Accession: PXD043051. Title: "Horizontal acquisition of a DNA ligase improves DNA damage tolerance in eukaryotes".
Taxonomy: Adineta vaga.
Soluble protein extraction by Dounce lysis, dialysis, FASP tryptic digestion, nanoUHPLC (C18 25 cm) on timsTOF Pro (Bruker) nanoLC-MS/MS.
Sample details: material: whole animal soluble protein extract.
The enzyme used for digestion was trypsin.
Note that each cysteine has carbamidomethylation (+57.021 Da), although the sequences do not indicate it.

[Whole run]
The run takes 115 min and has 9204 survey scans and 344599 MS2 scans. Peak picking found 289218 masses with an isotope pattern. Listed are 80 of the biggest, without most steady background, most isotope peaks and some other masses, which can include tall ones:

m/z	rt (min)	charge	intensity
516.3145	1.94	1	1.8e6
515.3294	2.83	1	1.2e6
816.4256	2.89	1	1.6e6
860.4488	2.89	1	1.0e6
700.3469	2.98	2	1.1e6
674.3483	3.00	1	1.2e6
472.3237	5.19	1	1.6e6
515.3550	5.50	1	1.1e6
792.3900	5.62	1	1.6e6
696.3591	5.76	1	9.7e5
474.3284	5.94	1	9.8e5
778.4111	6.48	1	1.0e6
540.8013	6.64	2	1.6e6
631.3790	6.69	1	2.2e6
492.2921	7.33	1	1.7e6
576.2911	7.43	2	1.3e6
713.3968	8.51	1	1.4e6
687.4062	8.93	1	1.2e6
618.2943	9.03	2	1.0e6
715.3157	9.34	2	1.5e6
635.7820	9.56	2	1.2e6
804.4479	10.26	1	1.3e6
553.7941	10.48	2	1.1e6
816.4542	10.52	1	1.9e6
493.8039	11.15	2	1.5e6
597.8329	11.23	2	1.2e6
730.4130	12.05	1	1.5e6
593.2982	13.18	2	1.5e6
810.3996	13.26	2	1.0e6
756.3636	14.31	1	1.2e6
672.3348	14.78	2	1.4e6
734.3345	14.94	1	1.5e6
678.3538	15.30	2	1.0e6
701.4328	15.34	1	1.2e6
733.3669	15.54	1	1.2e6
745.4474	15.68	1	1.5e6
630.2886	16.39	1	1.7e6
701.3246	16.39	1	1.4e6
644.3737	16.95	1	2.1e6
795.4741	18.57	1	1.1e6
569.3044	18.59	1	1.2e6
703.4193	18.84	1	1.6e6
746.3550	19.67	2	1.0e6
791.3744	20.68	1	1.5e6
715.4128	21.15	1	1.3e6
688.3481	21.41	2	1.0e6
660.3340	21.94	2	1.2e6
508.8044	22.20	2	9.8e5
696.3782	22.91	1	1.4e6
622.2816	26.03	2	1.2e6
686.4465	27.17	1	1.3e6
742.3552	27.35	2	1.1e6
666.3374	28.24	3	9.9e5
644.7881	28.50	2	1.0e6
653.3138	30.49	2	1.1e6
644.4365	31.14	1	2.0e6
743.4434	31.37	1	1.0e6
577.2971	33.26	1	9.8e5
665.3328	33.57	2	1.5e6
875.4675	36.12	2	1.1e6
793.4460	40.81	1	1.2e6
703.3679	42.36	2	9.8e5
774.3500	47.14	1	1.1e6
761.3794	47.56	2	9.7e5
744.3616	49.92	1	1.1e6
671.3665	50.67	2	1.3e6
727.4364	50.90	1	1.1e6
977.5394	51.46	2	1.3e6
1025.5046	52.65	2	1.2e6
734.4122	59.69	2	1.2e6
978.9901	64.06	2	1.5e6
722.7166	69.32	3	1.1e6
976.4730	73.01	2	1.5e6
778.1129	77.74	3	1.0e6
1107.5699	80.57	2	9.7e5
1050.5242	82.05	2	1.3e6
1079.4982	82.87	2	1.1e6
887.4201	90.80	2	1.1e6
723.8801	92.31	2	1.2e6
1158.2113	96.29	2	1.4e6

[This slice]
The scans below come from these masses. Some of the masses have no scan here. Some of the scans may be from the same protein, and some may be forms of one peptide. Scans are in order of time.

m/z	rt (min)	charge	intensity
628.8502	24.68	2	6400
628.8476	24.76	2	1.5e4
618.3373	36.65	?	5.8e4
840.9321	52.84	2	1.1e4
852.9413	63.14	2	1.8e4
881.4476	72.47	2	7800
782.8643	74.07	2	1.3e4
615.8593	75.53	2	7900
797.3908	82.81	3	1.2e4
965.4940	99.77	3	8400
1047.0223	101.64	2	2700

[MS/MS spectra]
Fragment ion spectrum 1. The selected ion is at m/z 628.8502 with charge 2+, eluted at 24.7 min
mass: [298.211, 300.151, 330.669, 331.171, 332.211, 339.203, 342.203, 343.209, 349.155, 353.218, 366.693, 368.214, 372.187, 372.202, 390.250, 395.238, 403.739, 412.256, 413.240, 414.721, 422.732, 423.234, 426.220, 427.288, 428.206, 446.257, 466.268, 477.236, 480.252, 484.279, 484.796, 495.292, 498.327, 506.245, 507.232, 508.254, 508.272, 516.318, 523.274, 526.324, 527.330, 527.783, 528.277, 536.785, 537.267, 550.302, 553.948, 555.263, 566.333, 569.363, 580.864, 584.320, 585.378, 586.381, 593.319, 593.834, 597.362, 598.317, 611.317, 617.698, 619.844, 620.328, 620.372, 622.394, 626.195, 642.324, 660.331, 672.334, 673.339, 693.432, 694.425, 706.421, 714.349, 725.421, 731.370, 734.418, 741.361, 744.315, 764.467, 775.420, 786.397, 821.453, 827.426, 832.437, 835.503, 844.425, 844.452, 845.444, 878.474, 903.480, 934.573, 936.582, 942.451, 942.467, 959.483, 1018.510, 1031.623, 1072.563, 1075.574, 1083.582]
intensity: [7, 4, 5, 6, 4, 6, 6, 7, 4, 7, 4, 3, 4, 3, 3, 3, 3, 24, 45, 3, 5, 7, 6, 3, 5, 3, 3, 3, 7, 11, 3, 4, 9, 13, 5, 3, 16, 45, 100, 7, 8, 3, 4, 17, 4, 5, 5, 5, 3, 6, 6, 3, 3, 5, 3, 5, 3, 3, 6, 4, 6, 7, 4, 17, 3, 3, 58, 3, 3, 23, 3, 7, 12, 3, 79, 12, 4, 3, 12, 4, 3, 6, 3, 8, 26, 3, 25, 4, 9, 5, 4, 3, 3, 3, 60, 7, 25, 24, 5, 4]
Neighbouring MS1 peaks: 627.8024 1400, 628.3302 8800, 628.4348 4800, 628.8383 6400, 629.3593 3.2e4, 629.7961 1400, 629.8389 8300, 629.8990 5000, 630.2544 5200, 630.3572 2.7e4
First choice: ALIN(+0.98)IAHPNHR
Chance of being right: 0.99
Source protein: Acetyl-CoA hydrolase (EDS130_LOCUS6687, A0A813V5Y7, Adineta ricciae)
Peak annotations:
- 426.220: y3
- 523.274: y4
- 660.331: y5
- 330.669: y5^2+
- 731.370: y6
- 844.452: y7
- 422.732: y7^2+
- 959.483: y8
- 1072.563: y9
- 536.785: y9^2+
- 298.211: b3
- 413.240: b4
- 526.324: b5
- 597.362: b6
- 734.418: b7
- 506.245: y4-NH3
- 714.349: y6-NH3
- 827.426: y7-NH3
- 942.451: y8-NH3
- 528.277: y9-NH3^2+
- 498.327: a5
- 569.363: a6
- 706.421: a7
- 619.844: prec-H2O^2+
- 620.328: prec-NH3^2+
- 342.203: internal-LIN(+0.98)

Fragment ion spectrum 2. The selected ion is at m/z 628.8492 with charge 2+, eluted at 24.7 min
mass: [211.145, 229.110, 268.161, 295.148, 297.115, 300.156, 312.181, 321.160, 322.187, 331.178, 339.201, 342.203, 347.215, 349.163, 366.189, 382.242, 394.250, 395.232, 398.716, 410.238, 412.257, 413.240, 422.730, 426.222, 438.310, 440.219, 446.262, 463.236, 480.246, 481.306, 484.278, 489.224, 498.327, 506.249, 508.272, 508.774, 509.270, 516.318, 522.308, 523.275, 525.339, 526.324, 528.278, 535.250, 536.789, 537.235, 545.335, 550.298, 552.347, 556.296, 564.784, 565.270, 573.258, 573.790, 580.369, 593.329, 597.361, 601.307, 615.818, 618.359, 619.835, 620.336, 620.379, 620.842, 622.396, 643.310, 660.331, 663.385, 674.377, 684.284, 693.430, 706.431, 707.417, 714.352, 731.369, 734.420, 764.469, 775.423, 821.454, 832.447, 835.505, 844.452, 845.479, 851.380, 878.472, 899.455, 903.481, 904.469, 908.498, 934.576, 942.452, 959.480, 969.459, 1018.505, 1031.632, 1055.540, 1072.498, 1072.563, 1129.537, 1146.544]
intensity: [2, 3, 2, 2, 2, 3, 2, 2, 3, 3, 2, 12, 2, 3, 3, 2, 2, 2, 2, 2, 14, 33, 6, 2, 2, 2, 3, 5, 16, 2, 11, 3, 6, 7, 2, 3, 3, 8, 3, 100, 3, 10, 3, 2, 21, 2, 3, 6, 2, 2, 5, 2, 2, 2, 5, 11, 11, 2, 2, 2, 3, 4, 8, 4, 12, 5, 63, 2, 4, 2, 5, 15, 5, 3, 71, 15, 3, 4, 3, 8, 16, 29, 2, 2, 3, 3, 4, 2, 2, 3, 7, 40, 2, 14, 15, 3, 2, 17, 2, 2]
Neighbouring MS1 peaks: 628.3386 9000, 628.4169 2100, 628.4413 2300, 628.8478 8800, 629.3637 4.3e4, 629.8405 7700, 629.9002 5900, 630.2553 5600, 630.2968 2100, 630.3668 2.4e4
The same precursor as scan 1 and at about the same time. Recurring here: that scan's y4, y5, y6, y7, y7^2+, y8, y9 and y9^2+.
First choice: ALIN(+0.98)IAHPNHR
Chance of being right: 0.99
Source protein: Acetyl-CoA hydrolase (EDS130_LOCUS6687, A0A813V5Y7, Adineta ricciae)
Peak annotations:
- 312.181: y2
- 426.222: y3
- 523.275: y4
- 660.331: y5
- 731.369: y6
- 366.189: y6^2+
- 844.452: y7
- 422.730: y7^2+
- 959.480: y8
- 480.246: y8^2+
- 1072.563: y9
- 536.789: y9^2+
- 593.329: y10^2+
- 413.240: b4
- 526.324: b5
- 597.361: b6
- 734.420: b7
- 295.148: y2-NH3
- 506.249: y4-NH3
- 643.310: y5-NH3
- 714.352: y6-NH3
- 942.452: y8-NH3
- 1055.540: y9-NH3
- 528.278: y9-NH3^2+
- 395.232: b4-H2O
- 498.327: a5
- 706.431: a7
- 619.835: prec-H2O^2+
- 620.336: prec-NH3^2+
- 300.156: internal-N(+0.98)IA
- 322.187: internal-IAH
- 342.203: internal-LIN(+0.98)
- 349.163: internal-HPN
- 620.842: prec-NH3^2+ iso1

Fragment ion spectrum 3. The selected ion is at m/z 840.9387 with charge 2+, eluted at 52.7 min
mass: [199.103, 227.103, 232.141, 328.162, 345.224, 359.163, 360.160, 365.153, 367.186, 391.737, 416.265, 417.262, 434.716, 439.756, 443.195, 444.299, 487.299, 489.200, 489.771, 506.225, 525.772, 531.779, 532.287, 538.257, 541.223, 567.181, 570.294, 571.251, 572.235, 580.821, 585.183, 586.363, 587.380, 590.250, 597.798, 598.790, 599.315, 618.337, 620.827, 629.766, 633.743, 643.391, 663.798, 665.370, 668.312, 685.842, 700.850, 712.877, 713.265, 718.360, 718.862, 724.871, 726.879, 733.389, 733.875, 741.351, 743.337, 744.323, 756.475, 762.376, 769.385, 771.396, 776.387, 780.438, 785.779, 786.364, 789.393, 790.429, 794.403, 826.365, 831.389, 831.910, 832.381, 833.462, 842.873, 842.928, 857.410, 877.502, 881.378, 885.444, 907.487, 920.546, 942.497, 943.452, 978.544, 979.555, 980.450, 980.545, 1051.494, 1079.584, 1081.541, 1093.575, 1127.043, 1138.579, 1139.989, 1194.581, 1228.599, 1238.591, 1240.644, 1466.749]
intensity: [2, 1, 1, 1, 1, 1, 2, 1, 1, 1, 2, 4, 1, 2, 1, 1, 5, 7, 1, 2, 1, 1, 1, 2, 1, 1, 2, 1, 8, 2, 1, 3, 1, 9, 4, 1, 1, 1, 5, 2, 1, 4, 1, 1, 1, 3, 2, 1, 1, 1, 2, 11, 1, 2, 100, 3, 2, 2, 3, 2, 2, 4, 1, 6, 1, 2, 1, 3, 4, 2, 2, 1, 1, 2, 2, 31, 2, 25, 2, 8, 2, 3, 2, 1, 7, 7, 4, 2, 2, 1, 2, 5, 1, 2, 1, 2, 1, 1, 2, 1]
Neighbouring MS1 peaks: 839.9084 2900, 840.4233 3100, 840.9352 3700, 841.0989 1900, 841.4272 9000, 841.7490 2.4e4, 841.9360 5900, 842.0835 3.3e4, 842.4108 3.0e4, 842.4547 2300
First choice: TIPEFDTPGHVAALGR
Chance of being right: 0.98
Source protein: Beta-hexosaminidase (EDS130_LOCUS2845, A0A813Q4B8, Adineta ricciae)
Peak annotations:
- 232.141: y2
- 345.224: y3
- 416.265: y4
- 487.299: y5
- 586.363: y6
- 780.438: y8
- 877.502: y9
- 978.544: y10
- 489.771: y10^2+
- 1093.575: y11
- 1240.644: y12
- 620.827: y12^2+
- 1466.749: y14
- 733.875: y14^2+
- 790.429: y15^2+
- 1194.581: b11
- 597.798: b11^2+
- 724.871: y14-H2O^2+
- 570.294: b5-H2O
- 786.364: b7-H2O
- 227.103: internal-PE
- 489.200: internal-PEFD
- 590.250: internal-PEFDT
- 979.555: y10 iso1

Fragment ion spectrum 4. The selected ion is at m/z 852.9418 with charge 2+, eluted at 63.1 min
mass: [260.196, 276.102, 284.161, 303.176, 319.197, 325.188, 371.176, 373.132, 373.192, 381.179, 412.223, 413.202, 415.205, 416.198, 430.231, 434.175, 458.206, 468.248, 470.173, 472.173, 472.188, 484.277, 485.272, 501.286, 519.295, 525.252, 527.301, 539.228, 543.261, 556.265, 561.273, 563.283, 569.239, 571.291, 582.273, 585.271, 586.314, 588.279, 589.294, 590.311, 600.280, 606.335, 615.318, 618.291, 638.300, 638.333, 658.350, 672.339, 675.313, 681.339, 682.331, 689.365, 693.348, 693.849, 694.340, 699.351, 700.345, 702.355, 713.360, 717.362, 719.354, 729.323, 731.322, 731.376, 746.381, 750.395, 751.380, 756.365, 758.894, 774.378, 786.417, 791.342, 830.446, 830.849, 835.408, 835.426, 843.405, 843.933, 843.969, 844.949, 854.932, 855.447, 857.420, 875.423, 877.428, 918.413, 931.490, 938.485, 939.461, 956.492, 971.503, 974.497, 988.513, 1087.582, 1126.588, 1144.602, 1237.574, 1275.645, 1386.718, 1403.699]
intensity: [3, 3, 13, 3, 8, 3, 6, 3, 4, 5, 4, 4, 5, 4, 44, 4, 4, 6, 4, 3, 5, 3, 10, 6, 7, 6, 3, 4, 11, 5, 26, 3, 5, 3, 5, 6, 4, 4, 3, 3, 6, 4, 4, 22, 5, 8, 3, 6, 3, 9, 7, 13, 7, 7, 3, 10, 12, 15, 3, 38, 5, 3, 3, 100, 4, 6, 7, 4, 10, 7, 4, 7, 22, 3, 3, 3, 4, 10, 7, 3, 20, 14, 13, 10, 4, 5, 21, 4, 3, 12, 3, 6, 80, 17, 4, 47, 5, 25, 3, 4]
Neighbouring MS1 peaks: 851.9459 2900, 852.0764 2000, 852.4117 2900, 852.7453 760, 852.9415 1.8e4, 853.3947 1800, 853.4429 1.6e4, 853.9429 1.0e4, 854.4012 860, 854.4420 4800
First choice: STLQMGVGTVPDCVLK
Chance of being right: 0.99
Source protein: Acetyl-CoA hydrolase (EDS130_LOCUS6687, A0A813V5Y7, Adineta ricciae)
Peak annotations:
- 260.196: y2
- 519.295: y4
- 731.376: y6
- 830.446: y7
- 931.490: y8
- 988.513: y9
- 1087.582: y10
- 1144.602: y11
- 1275.645: y12
- 638.333: y12^2+
- 1403.699: y13
- 702.355: y13^2+
- 758.894: y14^2+
- 430.231: b4
- 561.273: b5
- 618.291: b6
- 717.362: b7
- 774.378: b8
- 875.423: b9
- 974.497: b10
- 501.286: y4-H2O
- 713.360: y6-H2O
- 1126.588: y11-H2O
- 693.348: y13-H2O^2+
- 693.849: y13-NH3^2+
- 284.161: b3-H2O
- 412.223: b4-H2O
- 413.202: b4-NH3
- 543.261: b5-H2O
- 600.280: b6-H2O
- 699.351: b7-H2O
- 756.365: b8-H2O
- 857.420: b9-H2O
- 956.492: b10-H2O
- 689.365: a7
- 843.933: prec-H2O^2+
- 373.192: internal-LQM
- 416.198: internal-QMGV
- 472.188: internal-VPDC
- 585.271: internal-PDCVL

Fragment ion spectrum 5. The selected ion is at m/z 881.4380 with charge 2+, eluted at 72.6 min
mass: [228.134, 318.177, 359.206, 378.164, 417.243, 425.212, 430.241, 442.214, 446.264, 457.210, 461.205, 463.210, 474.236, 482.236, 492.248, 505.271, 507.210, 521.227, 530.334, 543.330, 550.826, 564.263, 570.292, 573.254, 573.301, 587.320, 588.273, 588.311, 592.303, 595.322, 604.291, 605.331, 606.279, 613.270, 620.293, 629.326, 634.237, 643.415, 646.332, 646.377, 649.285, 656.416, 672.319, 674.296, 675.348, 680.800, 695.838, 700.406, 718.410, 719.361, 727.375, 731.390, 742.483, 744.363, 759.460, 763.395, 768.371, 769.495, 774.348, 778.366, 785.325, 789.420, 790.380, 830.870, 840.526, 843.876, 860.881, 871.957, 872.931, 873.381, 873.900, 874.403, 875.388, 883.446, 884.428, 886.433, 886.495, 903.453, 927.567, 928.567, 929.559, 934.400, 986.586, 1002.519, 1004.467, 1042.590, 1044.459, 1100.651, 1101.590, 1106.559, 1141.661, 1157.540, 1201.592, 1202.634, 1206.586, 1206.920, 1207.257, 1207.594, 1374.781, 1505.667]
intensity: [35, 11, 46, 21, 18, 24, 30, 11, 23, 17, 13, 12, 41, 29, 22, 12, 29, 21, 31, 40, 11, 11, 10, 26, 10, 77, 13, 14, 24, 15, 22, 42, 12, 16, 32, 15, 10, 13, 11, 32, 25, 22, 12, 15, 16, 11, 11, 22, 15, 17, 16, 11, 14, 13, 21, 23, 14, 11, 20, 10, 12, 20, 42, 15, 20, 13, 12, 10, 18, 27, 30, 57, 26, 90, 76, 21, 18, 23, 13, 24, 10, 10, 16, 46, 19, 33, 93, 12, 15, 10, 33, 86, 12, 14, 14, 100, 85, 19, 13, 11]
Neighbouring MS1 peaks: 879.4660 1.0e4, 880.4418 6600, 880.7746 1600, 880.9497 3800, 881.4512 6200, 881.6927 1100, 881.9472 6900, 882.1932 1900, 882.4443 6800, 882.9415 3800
First choice: INYTIICGTMLGSYR
Chance of being right: 0.99
Source protein: LicD/FKTN/FKRP nucleotidyltransferase domain-containing protein (EDS130_LOCUS29666, A0A814BHY9, Adineta ricciae)
Peak annotations:
- 425.212: y3
- 482.236: y4
- 595.322: y5
- 884.428: y8
- 1044.459: y9
- 1157.540: y10
- 228.134: b2
- 492.248: b4
- 605.331: b5
- 718.410: b6
- 474.236: b4-H2O
- 587.320: b5-H2O
- 588.311: b5-NH3
- 700.406: b6-H2O
- 872.931: prec-NH3^2+

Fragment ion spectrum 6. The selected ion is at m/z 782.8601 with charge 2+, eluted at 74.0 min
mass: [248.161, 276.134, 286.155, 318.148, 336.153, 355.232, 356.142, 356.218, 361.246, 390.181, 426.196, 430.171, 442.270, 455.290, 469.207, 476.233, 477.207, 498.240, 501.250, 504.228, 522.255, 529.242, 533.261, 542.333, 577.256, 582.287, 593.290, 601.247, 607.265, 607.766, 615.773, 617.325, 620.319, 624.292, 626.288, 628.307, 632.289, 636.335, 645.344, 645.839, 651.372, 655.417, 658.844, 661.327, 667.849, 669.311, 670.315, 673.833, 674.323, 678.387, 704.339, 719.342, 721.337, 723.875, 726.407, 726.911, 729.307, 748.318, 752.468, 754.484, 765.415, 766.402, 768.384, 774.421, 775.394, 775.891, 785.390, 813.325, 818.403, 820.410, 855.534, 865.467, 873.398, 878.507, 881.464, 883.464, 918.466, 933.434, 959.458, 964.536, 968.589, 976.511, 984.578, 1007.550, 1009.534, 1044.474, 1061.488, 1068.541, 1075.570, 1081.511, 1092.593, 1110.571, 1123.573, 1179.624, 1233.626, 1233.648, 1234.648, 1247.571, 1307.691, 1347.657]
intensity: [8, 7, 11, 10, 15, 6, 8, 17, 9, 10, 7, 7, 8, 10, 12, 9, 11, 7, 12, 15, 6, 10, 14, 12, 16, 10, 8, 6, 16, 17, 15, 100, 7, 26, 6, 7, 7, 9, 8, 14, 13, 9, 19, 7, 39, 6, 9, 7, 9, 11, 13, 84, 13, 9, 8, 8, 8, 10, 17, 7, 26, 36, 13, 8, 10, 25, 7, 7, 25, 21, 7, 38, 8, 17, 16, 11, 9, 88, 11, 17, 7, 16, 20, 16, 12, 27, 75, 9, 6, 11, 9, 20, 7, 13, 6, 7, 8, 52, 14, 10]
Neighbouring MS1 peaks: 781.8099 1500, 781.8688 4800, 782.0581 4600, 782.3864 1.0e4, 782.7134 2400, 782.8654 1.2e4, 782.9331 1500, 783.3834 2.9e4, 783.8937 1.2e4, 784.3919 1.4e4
First choice: SMVWQDVWDDGVK
Chance of being right: 0.99
Source protein: Beta-hexosaminidase (EDS130_LOCUS2845, A0A813Q4B8, Adineta ricciae)
Peak annotations:
- 533.261: y5
- 719.342: y6
- 818.403: y7
- 933.434: y8
- 1061.488: y9
- 1247.571: y10
- 624.292: y10^2+
- 673.833: y11^2+
- 318.148: b3
- 504.228: b4
- 632.289: b5
- 1044.474: y9-NH3
- 615.773: y10-NH3^2+
- 729.307: b6-H2O
- 476.233: a4
- 430.171: internal-WQD
- 529.242: internal-VWQD

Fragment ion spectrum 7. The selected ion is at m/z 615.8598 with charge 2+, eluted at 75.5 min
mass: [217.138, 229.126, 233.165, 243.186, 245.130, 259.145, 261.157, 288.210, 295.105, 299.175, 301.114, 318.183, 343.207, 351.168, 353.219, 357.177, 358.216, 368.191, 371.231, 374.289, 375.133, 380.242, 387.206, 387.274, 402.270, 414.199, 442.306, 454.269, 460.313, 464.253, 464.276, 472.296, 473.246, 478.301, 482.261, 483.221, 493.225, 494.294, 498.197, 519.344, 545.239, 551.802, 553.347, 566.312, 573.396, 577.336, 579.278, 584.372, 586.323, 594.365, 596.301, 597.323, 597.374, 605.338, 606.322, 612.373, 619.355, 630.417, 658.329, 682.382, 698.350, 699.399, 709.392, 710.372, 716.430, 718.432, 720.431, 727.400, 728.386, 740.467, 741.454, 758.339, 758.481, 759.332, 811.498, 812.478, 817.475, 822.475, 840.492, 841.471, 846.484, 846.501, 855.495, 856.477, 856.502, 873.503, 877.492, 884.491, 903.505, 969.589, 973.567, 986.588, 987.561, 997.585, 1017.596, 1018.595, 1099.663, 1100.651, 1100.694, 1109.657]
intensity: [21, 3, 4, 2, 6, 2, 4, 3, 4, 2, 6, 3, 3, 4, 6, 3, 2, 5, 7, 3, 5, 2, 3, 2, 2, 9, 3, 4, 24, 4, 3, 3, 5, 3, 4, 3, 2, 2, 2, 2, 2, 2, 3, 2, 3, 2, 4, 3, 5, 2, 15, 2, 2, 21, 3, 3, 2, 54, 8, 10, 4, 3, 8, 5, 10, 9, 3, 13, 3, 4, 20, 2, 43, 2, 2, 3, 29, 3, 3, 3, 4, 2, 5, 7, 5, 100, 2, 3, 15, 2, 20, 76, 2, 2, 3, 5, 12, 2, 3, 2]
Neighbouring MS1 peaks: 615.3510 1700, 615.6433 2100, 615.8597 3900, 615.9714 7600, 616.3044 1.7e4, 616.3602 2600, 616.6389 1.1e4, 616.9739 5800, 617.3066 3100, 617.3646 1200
First choice: MLIDQGLSLIK
Chance of being right: 0.99
Source protein: Acetyl-CoA hydrolase (EDS130_LOCUS6687, A0A813V5Y7, Adineta ricciae)
Peak annotations:
- 460.313: y4
- 573.396: y5
- 630.417: y6
- 758.481: y7
- 873.503: y8
- 986.588: y9
- 1099.663: y10
- 245.130: b2
- 358.216: b3
- 473.246: b4
- 658.329: b6
- 442.306: y4-H2O
- 740.467: y7-H2O
- 741.454: y7-NH3
- 371.231: y7-NH3^2+
- 855.495: y8-H2O
- 856.477: y8-NH3
- 217.138: a2
- 301.114: internal-DQG
- 357.177: internal-IDQ
- 414.199: internal-IDQG
- 856.502: y8-H2O iso1

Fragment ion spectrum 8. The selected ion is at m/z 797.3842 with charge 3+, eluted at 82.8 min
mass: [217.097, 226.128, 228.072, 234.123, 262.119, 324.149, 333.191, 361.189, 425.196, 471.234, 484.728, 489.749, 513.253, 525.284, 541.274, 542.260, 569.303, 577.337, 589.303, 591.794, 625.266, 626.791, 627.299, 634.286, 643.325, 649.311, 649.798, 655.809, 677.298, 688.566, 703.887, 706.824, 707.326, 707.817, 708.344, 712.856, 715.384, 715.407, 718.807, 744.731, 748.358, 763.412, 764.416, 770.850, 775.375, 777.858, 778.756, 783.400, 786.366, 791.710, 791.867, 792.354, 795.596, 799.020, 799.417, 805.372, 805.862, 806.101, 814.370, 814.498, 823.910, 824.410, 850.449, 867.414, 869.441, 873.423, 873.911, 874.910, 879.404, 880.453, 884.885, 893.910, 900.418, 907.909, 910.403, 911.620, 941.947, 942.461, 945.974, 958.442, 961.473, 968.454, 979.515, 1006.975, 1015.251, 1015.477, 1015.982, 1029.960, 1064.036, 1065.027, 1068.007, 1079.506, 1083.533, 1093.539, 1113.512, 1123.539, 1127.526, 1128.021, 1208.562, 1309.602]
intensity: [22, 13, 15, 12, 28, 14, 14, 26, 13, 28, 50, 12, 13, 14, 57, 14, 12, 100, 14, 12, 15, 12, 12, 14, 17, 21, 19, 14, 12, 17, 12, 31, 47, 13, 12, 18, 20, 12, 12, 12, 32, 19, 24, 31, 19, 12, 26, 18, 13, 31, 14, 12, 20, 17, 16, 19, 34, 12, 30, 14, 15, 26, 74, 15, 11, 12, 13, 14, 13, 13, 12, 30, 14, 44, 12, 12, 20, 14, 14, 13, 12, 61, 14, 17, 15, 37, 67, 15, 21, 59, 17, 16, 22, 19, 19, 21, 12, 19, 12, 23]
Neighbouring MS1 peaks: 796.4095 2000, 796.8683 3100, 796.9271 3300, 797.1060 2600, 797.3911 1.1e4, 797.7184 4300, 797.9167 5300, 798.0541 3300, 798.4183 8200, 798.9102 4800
First choice: FNVFHWHITDDQSWPFVSK
Chance of being right: 0.99
Source protein: Beta-hexosaminidase (EDS130_LOCUS2845, A0A813Q4B8, Adineta ricciae)
Peak annotations:
- 577.337: y5
- 763.412: y6
- 850.449: y7
- 489.749: y8^2+
- 1093.539: y9
- 1208.562: y10
- 1309.602: y11
- 873.423: y14^2+
- 941.947: y15^2+
- 1015.477: y16^2+
- 1065.027: y17^2+
- 748.358: y18^3+
- 262.119: b2
- 361.189: b3
- 968.454: b7
- 484.728: b7^2+
- 541.274: b8^2+
- 591.794: b9^2+
- 649.311: b10^2+
- 706.824: b11^2+
- 770.850: b12^2+
- 814.370: b13^2+
- 961.473: y8-NH3
- 1006.975: y16-NH3^2+
- 627.299: b5-H2O
- 805.372: b13-H2O^2+
- 805.862: b13-NH3^2+
- 1113.512: b18-H2O^2+
- 234.123: a2
- 333.191: a3
- 791.710: prec-NH3^3+
- 324.149: internal-HW
- 707.326: b11^2+ iso1
- 1015.982: y16^2+ iso1

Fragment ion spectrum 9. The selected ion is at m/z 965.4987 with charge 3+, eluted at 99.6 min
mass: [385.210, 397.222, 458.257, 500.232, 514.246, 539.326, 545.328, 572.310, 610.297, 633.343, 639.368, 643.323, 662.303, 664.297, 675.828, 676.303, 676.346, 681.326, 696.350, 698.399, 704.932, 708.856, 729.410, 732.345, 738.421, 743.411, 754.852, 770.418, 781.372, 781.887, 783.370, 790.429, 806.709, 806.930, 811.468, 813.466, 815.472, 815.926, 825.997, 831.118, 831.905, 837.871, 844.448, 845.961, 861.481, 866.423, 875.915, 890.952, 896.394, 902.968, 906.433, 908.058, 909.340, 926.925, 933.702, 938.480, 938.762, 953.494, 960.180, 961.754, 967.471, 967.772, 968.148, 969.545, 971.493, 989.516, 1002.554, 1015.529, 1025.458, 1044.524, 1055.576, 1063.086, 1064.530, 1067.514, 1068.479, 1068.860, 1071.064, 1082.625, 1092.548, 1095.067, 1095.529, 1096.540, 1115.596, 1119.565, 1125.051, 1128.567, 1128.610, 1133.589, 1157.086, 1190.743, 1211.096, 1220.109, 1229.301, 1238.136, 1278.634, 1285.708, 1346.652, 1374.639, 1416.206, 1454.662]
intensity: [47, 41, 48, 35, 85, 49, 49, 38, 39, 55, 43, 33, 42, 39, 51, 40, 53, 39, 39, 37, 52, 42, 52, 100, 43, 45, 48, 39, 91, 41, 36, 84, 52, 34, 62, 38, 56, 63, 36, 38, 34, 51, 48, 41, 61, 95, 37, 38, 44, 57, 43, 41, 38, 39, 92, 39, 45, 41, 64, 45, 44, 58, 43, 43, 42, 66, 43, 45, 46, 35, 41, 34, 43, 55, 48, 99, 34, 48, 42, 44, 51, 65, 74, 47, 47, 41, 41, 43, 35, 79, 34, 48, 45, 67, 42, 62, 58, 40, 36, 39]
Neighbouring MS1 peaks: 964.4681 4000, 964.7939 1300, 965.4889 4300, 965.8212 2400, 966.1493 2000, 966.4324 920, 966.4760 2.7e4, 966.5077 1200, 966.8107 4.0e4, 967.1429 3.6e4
First choice: no reliable match

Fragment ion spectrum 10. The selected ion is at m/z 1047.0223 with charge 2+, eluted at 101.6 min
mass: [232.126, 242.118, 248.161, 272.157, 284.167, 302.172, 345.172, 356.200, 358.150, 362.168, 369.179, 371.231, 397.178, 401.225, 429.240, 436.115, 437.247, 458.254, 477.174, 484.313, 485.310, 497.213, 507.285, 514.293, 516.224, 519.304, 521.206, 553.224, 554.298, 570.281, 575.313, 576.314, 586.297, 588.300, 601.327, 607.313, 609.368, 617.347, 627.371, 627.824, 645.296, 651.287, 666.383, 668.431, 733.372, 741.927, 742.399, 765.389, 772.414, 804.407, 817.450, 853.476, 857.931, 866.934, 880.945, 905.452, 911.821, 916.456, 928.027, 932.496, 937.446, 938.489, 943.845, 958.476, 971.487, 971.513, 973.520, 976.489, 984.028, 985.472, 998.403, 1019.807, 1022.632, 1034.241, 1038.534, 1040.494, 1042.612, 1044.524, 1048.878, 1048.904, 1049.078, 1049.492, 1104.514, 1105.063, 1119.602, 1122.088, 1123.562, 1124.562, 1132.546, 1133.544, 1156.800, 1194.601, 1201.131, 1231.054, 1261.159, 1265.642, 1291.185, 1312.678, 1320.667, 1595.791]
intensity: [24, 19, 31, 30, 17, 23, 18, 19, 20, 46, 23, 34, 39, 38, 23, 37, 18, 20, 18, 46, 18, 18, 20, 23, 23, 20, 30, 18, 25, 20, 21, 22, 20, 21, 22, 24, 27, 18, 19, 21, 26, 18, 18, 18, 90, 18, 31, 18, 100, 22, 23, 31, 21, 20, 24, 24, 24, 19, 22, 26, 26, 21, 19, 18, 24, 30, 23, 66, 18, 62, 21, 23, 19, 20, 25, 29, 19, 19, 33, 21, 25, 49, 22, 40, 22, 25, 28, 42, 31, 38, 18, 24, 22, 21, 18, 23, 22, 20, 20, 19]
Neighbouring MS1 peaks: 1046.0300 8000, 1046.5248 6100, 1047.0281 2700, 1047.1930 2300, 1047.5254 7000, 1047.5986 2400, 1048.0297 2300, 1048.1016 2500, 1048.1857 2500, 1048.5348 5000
First choice: none found

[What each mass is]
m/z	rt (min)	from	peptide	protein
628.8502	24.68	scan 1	ALIN(+0.98)IAHPNHR	Acetyl-CoA hydrolase (A0A813V5Y7)
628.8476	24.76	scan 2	ALIN(+0.98)IAHPNHR	Acetyl-CoA hydrolase (A0A813V5Y7)
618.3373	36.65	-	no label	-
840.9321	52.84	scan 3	TIPEFDTPGHVAALGR	Beta-hexosaminidase (A0A813Q4B8)
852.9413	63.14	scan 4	STLQMGVGTVPDCVLK	Acetyl-CoA hydrolase (A0A813V5Y7)
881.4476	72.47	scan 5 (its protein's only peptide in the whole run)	INYTIICGTMLGSYR	LicD/FKTN/FKRP nucleotidyltransferase domain-containing protein (A0A814BHY9) (rests on one peptide)
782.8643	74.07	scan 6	SMVWQDVWDDGVK	Beta-hexosaminidase (A0A813Q4B8)
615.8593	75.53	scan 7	MLIDQGLSLIK	Acetyl-CoA hydrolase (A0A813V5Y7)
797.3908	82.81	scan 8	FNVFHWHITDDQSWPFVSK	Beta-hexosaminidase (A0A813Q4B8)
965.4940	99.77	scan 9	no label	-
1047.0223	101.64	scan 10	no label	-

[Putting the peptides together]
- Scans 1, 2, 4 and 7: 3 peptides of Acetyl-CoA hydrolase (EDS130_LOCUS6687, A0A813V5Y7, Adineta ricciae). These scans cover residues 4-14, 202-217 and 399-409 of its 424 residues.
- Scans 3, 6 and 8: 3 peptides of Beta-hexosaminidase (EDS130_LOCUS2845, A0A813Q4B8, Adineta ricciae). These scans cover residues 214-232, 268-283 and 392-404 of its 580 residues.